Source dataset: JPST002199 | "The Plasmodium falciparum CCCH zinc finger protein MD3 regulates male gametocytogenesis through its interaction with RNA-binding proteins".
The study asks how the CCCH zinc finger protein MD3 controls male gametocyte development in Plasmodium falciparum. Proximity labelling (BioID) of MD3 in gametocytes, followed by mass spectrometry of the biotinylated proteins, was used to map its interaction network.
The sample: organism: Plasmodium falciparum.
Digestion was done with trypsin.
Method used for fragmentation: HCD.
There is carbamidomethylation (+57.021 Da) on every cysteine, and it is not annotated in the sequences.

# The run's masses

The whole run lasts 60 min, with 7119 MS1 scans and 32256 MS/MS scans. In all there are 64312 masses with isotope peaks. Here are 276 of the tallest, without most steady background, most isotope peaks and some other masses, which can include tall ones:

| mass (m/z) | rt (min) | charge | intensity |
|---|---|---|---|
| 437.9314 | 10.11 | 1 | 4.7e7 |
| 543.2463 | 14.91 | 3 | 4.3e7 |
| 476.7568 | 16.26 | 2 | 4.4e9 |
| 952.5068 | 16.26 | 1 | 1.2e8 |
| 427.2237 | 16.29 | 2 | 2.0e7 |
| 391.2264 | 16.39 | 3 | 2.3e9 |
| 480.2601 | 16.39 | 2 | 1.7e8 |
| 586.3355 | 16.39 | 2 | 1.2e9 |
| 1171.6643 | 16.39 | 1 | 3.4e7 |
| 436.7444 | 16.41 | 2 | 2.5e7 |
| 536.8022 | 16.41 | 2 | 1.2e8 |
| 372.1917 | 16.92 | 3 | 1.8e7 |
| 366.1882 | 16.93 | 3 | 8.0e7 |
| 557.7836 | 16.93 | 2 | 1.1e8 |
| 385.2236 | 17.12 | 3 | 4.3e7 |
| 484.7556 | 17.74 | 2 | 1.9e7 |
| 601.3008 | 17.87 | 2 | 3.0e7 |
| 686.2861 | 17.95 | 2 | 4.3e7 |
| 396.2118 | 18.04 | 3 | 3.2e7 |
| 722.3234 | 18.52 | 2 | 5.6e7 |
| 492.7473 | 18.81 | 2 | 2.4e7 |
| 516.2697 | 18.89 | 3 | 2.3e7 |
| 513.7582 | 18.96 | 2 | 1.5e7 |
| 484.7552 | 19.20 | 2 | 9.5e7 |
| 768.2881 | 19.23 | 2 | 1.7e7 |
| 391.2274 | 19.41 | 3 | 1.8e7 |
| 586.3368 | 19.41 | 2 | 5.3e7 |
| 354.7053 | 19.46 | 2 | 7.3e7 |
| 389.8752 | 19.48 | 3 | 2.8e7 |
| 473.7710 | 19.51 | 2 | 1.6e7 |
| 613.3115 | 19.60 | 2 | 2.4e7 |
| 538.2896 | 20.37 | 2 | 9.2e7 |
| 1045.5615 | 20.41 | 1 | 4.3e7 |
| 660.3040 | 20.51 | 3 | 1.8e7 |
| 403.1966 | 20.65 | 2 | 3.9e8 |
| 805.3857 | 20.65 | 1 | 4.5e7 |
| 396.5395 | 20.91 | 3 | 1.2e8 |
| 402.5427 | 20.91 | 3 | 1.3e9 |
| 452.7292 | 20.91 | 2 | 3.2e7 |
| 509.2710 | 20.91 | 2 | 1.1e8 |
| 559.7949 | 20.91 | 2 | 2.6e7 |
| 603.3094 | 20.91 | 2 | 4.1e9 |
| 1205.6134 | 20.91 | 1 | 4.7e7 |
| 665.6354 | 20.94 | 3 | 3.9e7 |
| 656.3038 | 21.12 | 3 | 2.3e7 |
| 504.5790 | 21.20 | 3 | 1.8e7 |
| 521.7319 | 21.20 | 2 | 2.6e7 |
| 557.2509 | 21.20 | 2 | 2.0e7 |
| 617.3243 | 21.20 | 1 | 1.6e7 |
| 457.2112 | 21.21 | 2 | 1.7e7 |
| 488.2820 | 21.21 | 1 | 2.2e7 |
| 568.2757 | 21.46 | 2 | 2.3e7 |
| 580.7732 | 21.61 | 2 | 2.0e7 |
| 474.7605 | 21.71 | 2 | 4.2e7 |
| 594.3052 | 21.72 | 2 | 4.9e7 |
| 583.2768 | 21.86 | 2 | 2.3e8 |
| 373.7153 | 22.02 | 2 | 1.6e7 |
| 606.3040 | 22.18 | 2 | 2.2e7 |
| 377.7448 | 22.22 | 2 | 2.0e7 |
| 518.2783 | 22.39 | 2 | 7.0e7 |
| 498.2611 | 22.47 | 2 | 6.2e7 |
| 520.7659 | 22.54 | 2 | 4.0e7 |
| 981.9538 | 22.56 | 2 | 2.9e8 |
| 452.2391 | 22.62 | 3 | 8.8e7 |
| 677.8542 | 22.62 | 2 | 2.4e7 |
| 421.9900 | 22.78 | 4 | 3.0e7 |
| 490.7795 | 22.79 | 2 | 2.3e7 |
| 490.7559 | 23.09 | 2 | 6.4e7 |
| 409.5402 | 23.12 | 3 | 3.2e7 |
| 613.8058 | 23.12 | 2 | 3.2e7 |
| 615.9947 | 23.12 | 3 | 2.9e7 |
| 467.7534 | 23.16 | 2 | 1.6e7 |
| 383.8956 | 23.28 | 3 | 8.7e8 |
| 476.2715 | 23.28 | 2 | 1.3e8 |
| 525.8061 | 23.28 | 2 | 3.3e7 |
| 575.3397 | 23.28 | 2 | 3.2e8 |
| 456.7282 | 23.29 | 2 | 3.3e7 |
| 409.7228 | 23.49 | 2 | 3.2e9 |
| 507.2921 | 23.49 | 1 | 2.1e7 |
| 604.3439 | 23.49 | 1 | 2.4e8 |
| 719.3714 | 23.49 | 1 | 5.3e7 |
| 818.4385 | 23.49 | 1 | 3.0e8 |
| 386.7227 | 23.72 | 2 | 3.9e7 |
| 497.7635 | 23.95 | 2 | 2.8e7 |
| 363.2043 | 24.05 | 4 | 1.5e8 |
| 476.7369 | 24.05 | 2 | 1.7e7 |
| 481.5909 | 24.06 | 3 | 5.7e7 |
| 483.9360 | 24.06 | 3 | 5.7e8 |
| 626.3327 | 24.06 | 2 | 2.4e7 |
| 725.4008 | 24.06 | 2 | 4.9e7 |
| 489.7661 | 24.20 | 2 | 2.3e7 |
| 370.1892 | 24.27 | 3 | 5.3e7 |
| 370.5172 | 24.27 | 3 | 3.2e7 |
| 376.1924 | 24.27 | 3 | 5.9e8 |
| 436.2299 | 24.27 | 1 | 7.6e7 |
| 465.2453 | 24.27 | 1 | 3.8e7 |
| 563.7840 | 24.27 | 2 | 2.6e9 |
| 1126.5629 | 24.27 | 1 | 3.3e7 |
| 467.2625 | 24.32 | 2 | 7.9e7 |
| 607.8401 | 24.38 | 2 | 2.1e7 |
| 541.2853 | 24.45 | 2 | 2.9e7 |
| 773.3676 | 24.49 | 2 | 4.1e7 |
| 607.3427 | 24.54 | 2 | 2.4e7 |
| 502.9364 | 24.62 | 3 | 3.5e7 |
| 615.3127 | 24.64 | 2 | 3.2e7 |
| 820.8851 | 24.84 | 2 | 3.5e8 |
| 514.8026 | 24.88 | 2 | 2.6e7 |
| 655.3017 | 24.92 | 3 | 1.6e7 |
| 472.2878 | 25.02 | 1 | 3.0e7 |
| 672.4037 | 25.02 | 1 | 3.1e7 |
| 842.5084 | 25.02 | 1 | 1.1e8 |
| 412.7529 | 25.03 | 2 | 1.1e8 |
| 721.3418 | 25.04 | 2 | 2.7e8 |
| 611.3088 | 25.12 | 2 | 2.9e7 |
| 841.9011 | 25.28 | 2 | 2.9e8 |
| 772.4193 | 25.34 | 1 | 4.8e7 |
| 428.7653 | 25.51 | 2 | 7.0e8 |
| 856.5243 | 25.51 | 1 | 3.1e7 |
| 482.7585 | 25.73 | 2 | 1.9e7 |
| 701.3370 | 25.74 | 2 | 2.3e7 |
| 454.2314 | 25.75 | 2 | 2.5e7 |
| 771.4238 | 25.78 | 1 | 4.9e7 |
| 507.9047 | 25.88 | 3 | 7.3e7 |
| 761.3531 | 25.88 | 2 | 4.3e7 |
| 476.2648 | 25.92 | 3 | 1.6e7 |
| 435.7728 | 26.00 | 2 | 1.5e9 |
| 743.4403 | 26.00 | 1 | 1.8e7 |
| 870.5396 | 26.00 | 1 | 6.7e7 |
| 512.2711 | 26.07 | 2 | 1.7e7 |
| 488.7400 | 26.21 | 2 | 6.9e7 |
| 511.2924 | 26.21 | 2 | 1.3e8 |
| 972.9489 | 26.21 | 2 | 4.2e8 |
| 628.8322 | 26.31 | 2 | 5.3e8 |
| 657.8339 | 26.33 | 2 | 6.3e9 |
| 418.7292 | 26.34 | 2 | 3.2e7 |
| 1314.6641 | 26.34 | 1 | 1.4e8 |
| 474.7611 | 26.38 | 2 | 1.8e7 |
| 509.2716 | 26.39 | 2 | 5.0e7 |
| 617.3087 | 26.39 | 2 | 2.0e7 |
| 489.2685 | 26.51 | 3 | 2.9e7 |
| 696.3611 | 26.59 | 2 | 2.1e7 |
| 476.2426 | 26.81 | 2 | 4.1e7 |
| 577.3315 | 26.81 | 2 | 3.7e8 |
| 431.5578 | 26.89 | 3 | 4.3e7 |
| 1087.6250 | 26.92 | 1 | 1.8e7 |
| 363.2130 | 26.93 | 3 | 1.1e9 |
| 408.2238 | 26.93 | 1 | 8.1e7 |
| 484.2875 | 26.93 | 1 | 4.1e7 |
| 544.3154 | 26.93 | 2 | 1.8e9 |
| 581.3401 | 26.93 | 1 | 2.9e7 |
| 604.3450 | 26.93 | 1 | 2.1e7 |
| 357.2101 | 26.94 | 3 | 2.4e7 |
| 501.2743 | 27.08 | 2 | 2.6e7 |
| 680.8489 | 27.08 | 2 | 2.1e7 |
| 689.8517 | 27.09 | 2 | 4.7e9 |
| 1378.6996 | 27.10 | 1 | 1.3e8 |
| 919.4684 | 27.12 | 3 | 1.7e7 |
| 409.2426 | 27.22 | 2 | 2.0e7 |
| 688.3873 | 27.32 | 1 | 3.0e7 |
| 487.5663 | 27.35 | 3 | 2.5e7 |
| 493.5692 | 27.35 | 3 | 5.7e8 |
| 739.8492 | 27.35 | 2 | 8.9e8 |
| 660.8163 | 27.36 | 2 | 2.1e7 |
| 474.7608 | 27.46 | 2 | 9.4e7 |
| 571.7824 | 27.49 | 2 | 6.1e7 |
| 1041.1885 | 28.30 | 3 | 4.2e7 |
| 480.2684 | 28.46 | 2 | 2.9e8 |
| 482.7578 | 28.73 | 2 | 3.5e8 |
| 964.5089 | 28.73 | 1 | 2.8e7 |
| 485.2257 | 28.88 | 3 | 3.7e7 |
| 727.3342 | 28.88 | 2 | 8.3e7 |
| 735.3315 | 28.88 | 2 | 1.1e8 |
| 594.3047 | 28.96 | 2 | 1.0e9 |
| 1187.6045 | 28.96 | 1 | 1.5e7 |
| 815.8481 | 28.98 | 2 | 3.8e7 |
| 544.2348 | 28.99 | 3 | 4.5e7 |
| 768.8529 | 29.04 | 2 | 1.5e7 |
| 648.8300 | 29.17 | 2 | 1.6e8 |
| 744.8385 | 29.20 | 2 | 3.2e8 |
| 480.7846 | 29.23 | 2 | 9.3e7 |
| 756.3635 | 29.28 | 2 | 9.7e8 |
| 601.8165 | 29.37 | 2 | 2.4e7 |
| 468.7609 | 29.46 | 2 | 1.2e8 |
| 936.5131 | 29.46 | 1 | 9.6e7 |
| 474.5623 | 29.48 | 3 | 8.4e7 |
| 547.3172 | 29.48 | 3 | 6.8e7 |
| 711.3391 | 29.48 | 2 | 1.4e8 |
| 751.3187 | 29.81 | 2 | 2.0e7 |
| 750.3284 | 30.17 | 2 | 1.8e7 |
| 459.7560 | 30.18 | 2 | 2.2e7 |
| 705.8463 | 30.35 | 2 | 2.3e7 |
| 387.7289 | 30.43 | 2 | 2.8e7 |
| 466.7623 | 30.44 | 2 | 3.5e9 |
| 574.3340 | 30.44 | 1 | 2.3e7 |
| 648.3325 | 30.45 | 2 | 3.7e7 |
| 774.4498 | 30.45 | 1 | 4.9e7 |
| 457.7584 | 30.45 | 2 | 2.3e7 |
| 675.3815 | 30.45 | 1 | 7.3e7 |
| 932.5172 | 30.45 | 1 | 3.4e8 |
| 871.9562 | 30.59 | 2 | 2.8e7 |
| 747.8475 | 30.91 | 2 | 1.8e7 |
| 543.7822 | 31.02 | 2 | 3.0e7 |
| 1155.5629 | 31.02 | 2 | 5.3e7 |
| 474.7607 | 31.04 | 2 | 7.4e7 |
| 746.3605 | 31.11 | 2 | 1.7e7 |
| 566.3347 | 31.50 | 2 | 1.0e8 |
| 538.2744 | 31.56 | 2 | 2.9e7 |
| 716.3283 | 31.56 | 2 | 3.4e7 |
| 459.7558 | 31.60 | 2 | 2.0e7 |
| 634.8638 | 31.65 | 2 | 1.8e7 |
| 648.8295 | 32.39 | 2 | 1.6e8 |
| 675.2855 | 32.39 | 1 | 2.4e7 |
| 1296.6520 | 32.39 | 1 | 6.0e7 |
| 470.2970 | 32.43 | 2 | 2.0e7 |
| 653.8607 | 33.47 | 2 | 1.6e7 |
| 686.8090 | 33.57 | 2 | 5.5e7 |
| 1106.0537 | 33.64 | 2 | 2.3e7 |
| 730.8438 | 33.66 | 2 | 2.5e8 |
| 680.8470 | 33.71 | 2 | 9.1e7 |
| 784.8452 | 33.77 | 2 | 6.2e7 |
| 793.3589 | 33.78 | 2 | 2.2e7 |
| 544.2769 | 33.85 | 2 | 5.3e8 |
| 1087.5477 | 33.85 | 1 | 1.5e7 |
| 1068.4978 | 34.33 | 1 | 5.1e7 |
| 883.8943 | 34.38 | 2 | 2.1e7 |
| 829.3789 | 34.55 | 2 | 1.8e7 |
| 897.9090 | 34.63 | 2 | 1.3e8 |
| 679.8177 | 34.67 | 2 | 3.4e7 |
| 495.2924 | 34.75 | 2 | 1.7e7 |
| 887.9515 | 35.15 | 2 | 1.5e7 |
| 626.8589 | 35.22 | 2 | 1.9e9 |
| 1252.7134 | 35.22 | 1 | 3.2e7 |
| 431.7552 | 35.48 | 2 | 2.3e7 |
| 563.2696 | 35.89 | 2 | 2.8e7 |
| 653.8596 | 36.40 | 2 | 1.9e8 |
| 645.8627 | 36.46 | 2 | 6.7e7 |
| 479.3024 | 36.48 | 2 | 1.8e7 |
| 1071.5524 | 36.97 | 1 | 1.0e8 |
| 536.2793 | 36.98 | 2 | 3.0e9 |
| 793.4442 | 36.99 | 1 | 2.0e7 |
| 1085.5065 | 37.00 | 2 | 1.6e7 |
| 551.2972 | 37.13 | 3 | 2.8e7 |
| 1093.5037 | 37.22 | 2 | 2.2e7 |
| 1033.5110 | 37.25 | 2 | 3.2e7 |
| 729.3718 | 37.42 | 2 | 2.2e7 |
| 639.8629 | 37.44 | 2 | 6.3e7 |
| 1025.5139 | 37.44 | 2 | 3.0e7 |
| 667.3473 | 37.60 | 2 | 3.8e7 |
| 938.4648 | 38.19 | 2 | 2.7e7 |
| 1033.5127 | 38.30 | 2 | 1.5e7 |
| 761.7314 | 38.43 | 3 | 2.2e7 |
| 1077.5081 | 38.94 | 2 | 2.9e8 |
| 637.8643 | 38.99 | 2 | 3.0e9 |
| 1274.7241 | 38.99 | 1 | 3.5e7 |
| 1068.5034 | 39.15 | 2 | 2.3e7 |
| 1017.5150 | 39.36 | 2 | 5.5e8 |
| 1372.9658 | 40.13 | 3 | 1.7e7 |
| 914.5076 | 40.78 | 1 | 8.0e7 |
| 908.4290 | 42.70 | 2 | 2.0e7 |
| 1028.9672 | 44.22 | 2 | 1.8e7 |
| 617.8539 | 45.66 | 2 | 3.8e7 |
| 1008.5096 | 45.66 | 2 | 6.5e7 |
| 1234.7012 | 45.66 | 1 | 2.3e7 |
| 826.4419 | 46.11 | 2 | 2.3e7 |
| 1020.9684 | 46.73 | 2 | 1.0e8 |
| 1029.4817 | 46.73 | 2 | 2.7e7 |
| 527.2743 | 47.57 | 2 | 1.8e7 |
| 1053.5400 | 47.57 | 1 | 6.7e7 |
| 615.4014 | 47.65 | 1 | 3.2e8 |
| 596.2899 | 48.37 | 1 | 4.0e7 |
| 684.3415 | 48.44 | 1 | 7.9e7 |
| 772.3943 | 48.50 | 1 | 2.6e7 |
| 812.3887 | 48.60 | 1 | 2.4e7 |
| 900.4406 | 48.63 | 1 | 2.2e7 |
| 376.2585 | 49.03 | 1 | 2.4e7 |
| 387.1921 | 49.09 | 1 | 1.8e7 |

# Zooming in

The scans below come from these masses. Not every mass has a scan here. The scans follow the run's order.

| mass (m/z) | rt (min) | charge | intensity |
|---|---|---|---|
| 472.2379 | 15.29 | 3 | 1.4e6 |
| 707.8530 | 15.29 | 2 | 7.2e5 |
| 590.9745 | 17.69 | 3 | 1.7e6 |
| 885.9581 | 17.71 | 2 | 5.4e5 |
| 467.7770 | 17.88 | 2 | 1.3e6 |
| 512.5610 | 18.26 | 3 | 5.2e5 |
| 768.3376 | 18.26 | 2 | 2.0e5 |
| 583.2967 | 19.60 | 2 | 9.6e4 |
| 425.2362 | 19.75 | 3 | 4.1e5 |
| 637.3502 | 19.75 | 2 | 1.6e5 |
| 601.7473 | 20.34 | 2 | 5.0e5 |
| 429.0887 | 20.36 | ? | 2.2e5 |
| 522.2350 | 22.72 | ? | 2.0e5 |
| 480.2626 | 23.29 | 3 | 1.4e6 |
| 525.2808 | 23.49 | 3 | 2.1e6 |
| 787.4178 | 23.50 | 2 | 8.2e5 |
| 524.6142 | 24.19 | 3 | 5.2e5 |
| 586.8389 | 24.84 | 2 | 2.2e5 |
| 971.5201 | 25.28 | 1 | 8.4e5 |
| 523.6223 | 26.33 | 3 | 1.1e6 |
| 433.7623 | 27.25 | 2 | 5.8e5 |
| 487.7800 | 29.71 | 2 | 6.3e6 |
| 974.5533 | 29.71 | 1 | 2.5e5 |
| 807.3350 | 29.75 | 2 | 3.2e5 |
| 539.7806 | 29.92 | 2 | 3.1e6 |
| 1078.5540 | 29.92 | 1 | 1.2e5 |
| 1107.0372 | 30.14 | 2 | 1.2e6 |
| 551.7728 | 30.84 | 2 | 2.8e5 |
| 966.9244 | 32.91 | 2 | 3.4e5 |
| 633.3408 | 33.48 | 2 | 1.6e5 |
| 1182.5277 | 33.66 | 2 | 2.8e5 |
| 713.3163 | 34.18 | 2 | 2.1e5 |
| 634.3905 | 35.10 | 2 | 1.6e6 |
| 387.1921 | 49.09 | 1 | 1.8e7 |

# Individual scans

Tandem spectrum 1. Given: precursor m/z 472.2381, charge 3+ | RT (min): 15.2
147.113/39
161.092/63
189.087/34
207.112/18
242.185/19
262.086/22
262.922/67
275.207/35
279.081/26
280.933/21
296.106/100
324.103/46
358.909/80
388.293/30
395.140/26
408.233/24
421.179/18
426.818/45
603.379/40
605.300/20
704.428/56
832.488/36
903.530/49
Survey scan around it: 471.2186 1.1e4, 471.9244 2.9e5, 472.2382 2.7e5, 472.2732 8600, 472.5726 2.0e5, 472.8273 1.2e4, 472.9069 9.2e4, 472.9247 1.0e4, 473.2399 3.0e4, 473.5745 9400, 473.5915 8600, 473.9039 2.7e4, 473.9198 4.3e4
Explained peaks: 147.11 -> y1; 161.09 -> a2; 189.09 -> b2; 242.19 -> IK internal; 262.09 -> TC internal; 275.21 -> y2; 296.11 -> CY-CO internal; 324.10 -> CY internal; 388.29 -> y3; 395.14 -> CYA internal; 408.23 -> y7-NH3++; 603.38 -> y5; 605.30 -> y10-NH3++; 704.43 -> y6; 832.49 -> y7; 903.53 -> y8
Matches:
#1 STCYAQTSQIKK 99%

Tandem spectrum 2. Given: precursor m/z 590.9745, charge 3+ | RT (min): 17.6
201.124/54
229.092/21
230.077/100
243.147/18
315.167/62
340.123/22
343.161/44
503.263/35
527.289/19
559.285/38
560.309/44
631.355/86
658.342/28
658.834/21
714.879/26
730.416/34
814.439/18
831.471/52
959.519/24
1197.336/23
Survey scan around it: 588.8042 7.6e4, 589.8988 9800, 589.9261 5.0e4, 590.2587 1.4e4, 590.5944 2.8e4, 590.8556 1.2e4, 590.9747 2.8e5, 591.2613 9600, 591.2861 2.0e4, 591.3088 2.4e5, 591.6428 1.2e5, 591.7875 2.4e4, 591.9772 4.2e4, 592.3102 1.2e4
Explained peaks: 201.12 -> TV internal; 229.09 -> NN internal; 230.08 -> b3; 243.15 -> NK internal; 315.17 -> a4; 343.16 -> b4; 560.31 -> y5; 631.36 -> y6; 658.34 -> y12++; 714.88 -> y13++; 730.42 -> y7; 814.44 -> y8-NH3; 831.47 -> y8; 959.52 -> y9
Matches:
#1 GGDIINNQQTVAGNNKK 99%

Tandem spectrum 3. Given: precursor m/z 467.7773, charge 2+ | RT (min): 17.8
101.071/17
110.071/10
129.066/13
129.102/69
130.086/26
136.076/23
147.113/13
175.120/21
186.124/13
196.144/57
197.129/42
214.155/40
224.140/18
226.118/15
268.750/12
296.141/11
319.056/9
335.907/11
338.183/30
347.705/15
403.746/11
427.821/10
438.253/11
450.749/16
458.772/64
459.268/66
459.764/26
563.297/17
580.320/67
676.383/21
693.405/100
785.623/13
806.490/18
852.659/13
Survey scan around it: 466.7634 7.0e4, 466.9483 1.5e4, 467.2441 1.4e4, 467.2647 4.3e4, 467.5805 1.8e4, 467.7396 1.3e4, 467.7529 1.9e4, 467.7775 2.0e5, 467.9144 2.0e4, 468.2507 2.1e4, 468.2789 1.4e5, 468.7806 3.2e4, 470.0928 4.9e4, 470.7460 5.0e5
Explained peaks: 101.07 -> a1; 136.08 -> imm(Y); 175.12 -> y1; 214.16 -> a2; 224.14 -> b2-H2O; 338.18 -> y2; 403.75 -> y6++; 458.77 -> prec-H2O++; 459.27 -> prec-NH3++; 563.30 -> y4-NH3; 580.32 -> y4; 676.38 -> y5-NH3; 693.41 -> y5; 806.49 -> y6
Matches:
#1 QLLNKYR 90%

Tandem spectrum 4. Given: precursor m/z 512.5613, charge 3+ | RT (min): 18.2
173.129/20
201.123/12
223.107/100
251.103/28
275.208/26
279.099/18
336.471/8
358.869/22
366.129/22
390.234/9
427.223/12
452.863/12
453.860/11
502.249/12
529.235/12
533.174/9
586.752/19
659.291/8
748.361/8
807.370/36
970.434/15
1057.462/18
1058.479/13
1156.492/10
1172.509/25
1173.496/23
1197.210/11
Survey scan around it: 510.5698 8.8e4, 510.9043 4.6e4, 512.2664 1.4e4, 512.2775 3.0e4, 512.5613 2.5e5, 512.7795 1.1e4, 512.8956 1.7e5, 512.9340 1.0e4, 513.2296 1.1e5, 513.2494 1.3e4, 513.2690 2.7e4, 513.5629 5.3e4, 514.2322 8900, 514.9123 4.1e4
Explained peaks: 173.13 -> a2; 201.12 -> b2; 275.21 -> y2; 366.13 -> SYD internal; 390.23 -> y3; 529.24 -> y8++; 586.75 -> y9++; 807.37 -> y6; 970.43 -> y7; 1057.46 -> y8; 1172.51 -> y9
Matches:
#1 ISYDSYCEQDKK 99%

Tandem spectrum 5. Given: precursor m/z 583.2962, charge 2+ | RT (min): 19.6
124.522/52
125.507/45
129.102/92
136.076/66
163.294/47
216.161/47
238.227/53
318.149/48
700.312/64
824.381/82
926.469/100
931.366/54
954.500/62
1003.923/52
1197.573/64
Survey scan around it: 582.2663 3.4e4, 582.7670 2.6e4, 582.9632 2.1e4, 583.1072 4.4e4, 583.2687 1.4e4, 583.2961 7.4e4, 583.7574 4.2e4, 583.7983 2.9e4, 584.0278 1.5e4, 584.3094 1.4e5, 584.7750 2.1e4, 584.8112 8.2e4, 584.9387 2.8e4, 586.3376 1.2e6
Explained peaks: 129.10 -> y1-H2O; 136.08 -> imm(Y); 700.31 -> b6; 824.38 -> y6
Matches:
#1 DILNDERYK 60%

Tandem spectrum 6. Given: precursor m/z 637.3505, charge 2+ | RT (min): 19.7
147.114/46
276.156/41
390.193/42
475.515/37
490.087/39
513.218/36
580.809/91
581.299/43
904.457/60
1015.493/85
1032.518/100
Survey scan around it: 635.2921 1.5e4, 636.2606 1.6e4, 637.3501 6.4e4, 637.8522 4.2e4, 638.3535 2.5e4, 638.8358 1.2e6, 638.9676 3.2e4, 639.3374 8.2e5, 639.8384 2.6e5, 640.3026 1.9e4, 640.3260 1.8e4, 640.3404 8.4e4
Explained peaks: 147.11 -> y1; 276.16 -> y2; 580.81 -> y9++; 904.46 -> y7; 1015.49 -> y8-NH3; 1032.52 -> y8
Matches:
#1 IKQCQLLNEK 99%

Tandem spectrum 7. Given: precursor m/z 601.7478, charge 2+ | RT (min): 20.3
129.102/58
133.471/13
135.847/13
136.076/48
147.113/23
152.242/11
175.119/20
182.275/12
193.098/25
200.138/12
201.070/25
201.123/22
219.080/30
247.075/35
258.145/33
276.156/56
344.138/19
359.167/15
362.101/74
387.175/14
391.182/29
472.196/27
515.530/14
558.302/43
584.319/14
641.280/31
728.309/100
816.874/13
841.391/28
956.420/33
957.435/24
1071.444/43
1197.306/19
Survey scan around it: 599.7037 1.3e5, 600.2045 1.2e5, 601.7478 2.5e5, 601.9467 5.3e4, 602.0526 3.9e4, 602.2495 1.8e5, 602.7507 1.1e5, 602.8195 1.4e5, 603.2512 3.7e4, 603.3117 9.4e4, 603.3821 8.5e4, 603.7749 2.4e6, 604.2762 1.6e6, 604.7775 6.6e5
Explained peaks: 129.10 -> y1-H2O; 136.08 -> imm(Y); 147.11 -> y1; 201.12 -> IS internal; 219.08 -> a2; 247.08 -> b2; 258.15 -> y2-H2O; 276.16 -> y2; 362.10 -> b3; 391.18 -> y3; 641.28 -> y5; 728.31 -> y6; 841.39 -> y7; 956.42 -> y8; 1071.44 -> y9
Matches:
#1 MDDISSYDEK 99%

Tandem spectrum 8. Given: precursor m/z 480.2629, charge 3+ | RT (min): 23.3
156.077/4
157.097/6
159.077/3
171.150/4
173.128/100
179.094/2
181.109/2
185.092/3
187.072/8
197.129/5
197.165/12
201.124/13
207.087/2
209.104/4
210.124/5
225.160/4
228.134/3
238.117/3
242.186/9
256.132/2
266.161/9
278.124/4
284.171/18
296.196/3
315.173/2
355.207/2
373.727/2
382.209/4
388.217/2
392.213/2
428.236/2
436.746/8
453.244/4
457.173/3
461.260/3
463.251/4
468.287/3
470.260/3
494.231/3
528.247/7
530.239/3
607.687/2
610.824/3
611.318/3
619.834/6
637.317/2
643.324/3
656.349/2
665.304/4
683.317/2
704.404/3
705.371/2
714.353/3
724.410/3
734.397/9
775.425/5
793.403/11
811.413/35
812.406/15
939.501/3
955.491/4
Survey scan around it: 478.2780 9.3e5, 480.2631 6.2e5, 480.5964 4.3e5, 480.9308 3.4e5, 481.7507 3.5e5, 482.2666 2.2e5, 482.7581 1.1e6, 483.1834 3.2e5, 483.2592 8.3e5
Explained peaks: 157.10 -> VG internal; 159.08 -> GE-CO internal; 173.13 -> a2; 187.07 -> GE internal; 201.12 -> b2; 242.19 -> IK internal; 266.16 -> y2-H2O; 284.17 -> y2; 461.26 -> y8-H2O++; 470.26 -> y8++; 528.25 -> PALMD internal; 530.24 -> y4; 610.82 -> y11-H2O++; 611.32 -> y11-NH3++; 619.83 -> y11++; 643.32 -> y5; 665.30 -> PALMDH internal; 714.35 -> y6; 793.40 -> y7-H2O; 811.41 -> y7; 939.50 -> y8
Matches:
#1 TVGEIKPALMDHK 99%

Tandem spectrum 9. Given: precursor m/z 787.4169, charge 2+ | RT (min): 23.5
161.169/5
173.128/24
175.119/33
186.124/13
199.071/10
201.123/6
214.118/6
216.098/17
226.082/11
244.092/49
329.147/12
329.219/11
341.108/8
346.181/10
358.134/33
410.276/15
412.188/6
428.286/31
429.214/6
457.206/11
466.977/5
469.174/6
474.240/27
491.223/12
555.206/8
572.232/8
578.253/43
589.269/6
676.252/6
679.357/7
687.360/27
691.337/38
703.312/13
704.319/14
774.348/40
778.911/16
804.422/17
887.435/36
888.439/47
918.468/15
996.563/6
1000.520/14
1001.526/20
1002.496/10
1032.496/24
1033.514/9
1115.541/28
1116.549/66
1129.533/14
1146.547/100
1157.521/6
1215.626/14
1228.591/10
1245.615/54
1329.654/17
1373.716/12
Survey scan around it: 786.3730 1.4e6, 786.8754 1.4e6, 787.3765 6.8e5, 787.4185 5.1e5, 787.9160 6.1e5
Explained peaks: 173.13 -> a2; 175.12 -> y1; 186.12 -> VN-CO internal; 201.12 -> b2; 214.12 -> VN internal; 329.22 -> b3; 410.28 -> b4-H2O; 428.29 -> b4; 491.22 -> y4; 578.25 -> y5; 687.36 -> y12++; 691.34 -> y6; 778.91 -> prec-NH3++; 804.42 -> y7; 918.47 -> y8; 1129.53 -> y10-NH3; 1146.55 -> y10; 1228.59 -> y11-NH3; 1245.62 -> y11; 1373.72 -> y12
Matches:
#1 SLKVNNNLISSNDR 99%
Likely also present: NENVDIIANDQGNR/2 at m/z 786.37, with 244.09 -> b2; 346.18 -> y3; 358.13 -> b3; 457.21 -> b4; 474.24 -> y4; 572.23 -> b5; 589.27 -> y5; 703.31 -> y6; 774.35 -> y7; 887.44 -> y8; 1000.52 -> y9; 1115.54 -> y10

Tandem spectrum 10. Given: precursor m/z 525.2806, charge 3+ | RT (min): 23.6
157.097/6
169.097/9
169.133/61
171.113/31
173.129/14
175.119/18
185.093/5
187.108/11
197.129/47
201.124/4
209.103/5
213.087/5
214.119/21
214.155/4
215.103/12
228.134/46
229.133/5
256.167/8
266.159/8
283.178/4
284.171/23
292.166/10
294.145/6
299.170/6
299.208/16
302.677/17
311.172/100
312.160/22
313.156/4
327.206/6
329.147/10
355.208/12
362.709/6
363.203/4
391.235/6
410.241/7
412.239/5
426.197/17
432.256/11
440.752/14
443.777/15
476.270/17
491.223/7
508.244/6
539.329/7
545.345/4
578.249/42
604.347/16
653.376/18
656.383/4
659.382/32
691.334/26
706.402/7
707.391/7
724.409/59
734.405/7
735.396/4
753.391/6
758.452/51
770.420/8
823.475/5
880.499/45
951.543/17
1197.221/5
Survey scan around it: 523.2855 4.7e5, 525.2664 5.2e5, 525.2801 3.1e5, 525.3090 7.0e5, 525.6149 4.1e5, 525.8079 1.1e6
The same neutral mass as scan 9, at another charge and at about the same time. Shared peaks include scan 9's b2, y1, y4, y5 and y6.
Explained peaks: 173.13 -> a2; 175.12 -> y1; 201.12 -> b2; 491.22 -> y4; 508.24 -> y9-NH3++; 578.25 -> y5; 656.38 -> b6; 691.33 -> y6; 735.40 -> y13-NH3++; 753.39 -> b7-NH3; 770.42 -> b7
Matches:
#1 SLKVNNNLISSNDR 90%
Likely also present: YKVNLSVAR/2 at m/z 525.31, with 292.17 -> b2; 391.24 -> b3; 432.26 -> y4; 545.35 -> y5; 659.38 -> y6; 758.45 -> y7

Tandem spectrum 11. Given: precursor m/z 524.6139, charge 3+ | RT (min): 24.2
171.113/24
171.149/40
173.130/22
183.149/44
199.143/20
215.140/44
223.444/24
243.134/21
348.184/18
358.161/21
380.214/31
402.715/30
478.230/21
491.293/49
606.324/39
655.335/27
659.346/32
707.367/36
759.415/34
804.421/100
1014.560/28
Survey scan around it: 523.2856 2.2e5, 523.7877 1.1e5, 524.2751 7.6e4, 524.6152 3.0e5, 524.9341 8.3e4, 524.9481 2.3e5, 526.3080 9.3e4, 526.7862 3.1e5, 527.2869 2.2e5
Explained peaks: 215.14 -> a2; 243.13 -> b2; 358.16 -> b3; 402.72 -> y7++; 491.29 -> y4; 606.32 -> y5; 655.34 -> b6; 707.37 -> y6; 804.42 -> y7; 1014.56 -> y9
Matches:
#1 IEDVTPIPTDSTRK 99%

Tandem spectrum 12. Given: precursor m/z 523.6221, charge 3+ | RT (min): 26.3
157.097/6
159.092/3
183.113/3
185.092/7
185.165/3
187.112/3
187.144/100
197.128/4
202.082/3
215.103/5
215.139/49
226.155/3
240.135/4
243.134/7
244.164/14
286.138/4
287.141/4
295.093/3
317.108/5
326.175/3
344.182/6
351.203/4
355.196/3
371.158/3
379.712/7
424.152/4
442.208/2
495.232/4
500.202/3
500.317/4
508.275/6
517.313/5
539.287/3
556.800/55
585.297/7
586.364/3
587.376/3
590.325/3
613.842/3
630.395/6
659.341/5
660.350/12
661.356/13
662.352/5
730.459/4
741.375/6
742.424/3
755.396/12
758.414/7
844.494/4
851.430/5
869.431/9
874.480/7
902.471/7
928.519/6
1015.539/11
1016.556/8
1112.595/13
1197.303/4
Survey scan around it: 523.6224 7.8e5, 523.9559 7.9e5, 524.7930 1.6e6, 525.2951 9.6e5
Explained peaks: 157.10 -> PS-CO internal; 185.09 -> PS internal; 187.14 -> a2; 197.13 -> b2-H2O; 215.14 -> b2; 226.16 -> y2-H2O; 243.13 -> IE internal; 244.16 -> y2; 326.18 -> b3-H2O; 344.18 -> b3; 355.20 -> y3-NH3; 371.16 -> PSGE internal; 500.32 -> y4; 508.28 -> y9++; 556.80 -> y10++; 928.52 -> y8; 1015.54 -> y9; 1112.60 -> y10
Matches:
#1 TIEIPSGEEIKQPK 99%

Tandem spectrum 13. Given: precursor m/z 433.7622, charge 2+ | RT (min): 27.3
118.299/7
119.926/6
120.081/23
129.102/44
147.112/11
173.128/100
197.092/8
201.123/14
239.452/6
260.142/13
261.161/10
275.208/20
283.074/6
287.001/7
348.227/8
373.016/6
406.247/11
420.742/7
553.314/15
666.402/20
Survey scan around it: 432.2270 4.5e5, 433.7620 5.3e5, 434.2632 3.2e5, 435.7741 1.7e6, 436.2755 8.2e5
Explained peaks: 120.08 -> imm(F); 129.10 -> y1-H2O; 147.11 -> y1; 173.13 -> a2; 201.12 -> b2; 260.14 -> MK internal; 261.16 -> LF internal; 275.21 -> y2; 406.25 -> y3; 553.31 -> y4; 666.40 -> y5
Matches:
#1 SLLFMKK 98%

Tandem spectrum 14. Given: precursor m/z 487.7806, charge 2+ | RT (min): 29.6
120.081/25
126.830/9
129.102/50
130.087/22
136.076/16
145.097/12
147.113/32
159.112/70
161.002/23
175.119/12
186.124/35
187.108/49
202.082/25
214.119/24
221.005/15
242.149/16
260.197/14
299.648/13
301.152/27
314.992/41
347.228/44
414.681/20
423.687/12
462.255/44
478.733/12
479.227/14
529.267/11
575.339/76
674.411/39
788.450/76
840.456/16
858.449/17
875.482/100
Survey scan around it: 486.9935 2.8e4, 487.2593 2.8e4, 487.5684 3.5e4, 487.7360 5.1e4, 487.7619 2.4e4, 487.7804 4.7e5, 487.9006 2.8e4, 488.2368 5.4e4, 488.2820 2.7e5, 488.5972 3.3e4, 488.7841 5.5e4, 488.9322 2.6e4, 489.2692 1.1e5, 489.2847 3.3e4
Explained peaks: 129.10 -> y1-H2O; 130.09 -> y1-NH3; 147.11 -> y1; 159.11 -> a2; 186.12 -> NV-CO internal; 187.11 -> b2; 202.08 -> SN internal; 214.12 -> NV internal; 260.20 -> y2; 301.15 -> b3; 347.23 -> y3; 462.26 -> y4; 575.34 -> y5; 674.41 -> y6; 788.45 -> y7; 858.45 -> y8-NH3; 875.48 -> y8
Matches:
#1 VSNVLDSLK 99%

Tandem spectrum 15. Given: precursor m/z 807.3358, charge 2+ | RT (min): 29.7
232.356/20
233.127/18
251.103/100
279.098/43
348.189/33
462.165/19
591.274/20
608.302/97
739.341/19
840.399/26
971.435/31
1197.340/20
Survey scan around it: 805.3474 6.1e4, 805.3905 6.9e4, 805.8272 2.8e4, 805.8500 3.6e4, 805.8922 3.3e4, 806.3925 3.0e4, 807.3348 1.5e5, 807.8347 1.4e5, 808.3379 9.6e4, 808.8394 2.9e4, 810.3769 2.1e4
Explained peaks: 251.10 -> a2; 279.10 -> b2; 348.19 -> y3; 462.17 -> b4-H2O; 591.27 -> y5-NH3; 608.30 -> y5; 739.34 -> y6; 840.40 -> y7; 971.44 -> y8
Matches:
#1 DYNSYMTMPYSNK 99%

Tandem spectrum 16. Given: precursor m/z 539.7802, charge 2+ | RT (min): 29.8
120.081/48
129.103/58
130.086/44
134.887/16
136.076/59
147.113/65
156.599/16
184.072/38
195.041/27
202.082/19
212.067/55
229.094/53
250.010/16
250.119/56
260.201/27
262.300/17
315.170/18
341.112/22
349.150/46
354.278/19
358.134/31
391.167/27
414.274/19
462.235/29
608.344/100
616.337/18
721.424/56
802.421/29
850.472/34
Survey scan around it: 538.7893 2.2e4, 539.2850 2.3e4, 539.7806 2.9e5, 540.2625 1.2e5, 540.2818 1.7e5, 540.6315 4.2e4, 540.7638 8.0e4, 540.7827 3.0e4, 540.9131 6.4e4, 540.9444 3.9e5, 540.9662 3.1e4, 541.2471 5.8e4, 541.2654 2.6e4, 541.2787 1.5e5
Explained peaks: 120.08 -> imm(F); 129.10 -> y1-H2O; 130.09 -> y1-NH3; 147.11 -> y1; 184.07 -> SN-H2O internal; 202.08 -> SN internal; 212.07 -> b2-NH3; 229.09 -> b2; 260.20 -> y2; 315.17 -> ISN internal; 341.11 -> b3-NH3; 349.15 -> SNF internal; 358.13 -> b3; 462.24 -> ISNF internal; 608.34 -> y5; 721.42 -> y6; 850.47 -> y7
Matches:
#1 NNEISNFIK 99%

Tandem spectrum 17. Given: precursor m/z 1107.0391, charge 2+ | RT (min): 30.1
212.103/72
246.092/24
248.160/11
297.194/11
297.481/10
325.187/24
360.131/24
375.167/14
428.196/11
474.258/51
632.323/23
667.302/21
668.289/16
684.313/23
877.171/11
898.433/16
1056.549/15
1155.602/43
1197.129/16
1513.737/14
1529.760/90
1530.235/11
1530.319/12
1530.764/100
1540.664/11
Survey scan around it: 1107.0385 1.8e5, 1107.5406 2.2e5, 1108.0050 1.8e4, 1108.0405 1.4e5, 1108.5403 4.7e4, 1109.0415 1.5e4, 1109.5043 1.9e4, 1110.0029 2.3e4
Explained peaks: 212.10 -> NP internal; 246.09 -> b2; 248.16 -> y2; 325.19 -> PNI internal; 360.13 -> b3; 375.17 -> PNY internal; 474.26 -> y4; 632.32 -> y6; 684.31 -> b6; 1155.60 -> y11; 1529.76 -> y14; 1530.76 -> y14 M+1
Matches:
#1 MNNPNIPNYPNVNVSAPETK 90%

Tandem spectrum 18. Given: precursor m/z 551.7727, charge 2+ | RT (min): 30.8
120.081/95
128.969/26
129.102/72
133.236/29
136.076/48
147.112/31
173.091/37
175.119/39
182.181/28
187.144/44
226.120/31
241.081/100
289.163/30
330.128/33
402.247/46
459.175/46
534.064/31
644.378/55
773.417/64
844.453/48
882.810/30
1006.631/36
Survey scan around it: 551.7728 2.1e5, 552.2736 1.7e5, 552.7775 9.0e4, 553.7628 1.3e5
Explained peaks: 175.12 -> y1; 241.08 -> b2-H2O; 289.16 -> y2; 330.13 -> b3; 402.25 -> y3; 459.18 -> b4; 644.38 -> y5; 773.42 -> y6; 844.45 -> y7
Matches:
#1 [Acetyl]-SEAEEILNR 99%

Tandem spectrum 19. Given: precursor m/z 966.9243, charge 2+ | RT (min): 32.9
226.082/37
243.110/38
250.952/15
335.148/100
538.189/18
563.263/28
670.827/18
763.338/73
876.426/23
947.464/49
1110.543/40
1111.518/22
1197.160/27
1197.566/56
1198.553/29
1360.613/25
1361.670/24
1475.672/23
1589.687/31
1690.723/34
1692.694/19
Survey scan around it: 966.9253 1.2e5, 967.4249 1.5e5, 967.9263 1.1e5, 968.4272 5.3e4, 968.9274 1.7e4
Explained peaks: 226.08 -> b2-NH3; 243.11 -> b2; 335.15 -> y2; 563.26 -> y4; 763.34 -> y6; 876.43 -> y7; 947.46 -> y8; 1110.54 -> y9; 1197.57 -> y10; 1360.61 -> y11; 1475.67 -> y12; 1589.69 -> y13; 1690.72 -> y14
Matches:
#1 NQTNDYSYAIAELDCR 99%

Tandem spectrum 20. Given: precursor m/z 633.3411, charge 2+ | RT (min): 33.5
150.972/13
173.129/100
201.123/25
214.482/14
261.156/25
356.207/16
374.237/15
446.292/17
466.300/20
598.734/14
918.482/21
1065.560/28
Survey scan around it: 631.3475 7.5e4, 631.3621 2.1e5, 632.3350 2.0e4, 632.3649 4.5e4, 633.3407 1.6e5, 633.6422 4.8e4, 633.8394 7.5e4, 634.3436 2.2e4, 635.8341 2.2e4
Explained peaks: 173.13 -> a2; 201.12 -> b2; 261.16 -> y2; 374.24 -> y3; 918.48 -> y8; 1065.56 -> y9
Matches:
#1 SIFSTNEILNK 90%

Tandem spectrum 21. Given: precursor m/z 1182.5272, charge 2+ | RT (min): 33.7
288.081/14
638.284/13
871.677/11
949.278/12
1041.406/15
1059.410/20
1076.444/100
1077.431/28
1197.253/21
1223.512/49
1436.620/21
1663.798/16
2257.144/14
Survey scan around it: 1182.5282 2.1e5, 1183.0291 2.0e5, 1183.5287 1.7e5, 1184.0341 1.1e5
Explained peaks: 288.08 -> b3; 1059.41 -> y9-NH3; 1076.44 -> y9; 1223.51 -> y10; 1436.62 -> y12
Matches:
#1 GDDINSVNLNVFPQNCNSNDK 60%

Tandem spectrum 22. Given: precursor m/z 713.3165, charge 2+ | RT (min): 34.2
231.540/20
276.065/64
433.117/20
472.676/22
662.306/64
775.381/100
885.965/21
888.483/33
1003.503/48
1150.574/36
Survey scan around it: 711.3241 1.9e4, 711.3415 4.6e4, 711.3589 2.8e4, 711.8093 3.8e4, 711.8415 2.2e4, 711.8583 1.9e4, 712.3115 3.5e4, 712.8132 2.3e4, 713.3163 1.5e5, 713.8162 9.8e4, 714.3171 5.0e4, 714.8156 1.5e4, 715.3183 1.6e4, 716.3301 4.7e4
Explained peaks: 276.07 -> b2; 662.31 -> y5; 775.38 -> y6; 888.48 -> y7; 1003.50 -> y8; 1150.57 -> y9
Matches:
#1 DCFDILNNQMR 99%

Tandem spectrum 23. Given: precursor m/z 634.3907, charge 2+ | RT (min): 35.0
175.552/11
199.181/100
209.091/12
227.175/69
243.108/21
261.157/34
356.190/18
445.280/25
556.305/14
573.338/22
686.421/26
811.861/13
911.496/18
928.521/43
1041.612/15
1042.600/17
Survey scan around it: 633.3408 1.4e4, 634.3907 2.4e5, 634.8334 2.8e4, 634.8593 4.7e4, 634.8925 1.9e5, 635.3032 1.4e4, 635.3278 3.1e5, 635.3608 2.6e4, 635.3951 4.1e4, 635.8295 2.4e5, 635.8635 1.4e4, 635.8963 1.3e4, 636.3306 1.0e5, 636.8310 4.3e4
Explained peaks: 199.18 -> a2; 227.18 -> b2; 243.11 -> NQ internal; 261.16 -> y2; 445.28 -> y4; 556.31 -> y5-NH3; 573.34 -> y5; 686.42 -> y6; 911.50 -> y8-NH3; 928.52 -> y8; 1041.61 -> y9
Matches:
#1 LLINQIQALNK 99%

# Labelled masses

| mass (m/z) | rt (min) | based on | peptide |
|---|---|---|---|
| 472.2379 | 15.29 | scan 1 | STCYAQTSQIKK |
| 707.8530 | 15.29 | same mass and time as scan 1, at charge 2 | STCYAQTSQIKK |
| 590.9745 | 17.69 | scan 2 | GGDIINNQQTVAGNNKK |
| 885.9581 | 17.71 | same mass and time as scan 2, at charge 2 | GGDIINNQQTVAGNNKK |
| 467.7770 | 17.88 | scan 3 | QLLNKYR |
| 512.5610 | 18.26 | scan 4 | ISYDSYCEQDKK |
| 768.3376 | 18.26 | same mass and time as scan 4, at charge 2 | ISYDSYCEQDKK |
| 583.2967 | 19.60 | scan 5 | DILNDERYK (uncertain) |
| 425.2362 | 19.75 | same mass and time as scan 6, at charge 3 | IKQCQLLNEK |
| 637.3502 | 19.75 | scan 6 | IKQCQLLNEK |
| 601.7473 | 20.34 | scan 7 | MDDISSYDEK |
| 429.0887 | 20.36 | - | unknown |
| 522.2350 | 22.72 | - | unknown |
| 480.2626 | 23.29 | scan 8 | TVGEIKPALMDHK |
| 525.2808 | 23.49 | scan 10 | SLKVNNNLISSNDR |
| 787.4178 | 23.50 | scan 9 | SLKVNNNLISSNDR |
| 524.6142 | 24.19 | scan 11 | IEDVTPIPTDSTRK |
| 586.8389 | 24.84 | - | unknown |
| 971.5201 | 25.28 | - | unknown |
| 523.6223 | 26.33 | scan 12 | TIEIPSGEEIKQPK |
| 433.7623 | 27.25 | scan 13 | SLLFMKK |
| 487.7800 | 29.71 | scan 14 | VSNVLDSLK |
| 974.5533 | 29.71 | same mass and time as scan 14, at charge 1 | VSNVLDSLK |
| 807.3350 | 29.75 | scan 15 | DYNSYMTMPYSNK |
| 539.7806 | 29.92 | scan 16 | NNEISNFIK |
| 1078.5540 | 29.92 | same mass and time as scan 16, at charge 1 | NNEISNFIK |
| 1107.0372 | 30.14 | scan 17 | MNNPNIPNYPNVNVSAPETK |
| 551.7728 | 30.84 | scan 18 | [Acetyl]-SEAEEILNR |
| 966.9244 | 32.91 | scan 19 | NQTNDYSYAIAELDCR |
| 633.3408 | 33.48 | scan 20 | SIFSTNEILNK |
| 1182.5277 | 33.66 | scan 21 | GDDINSVNLNVFPQNCNSNDK (uncertain) |
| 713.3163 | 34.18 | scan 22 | DCFDILNNQMR |
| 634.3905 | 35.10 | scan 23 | LLINQIQALNK |
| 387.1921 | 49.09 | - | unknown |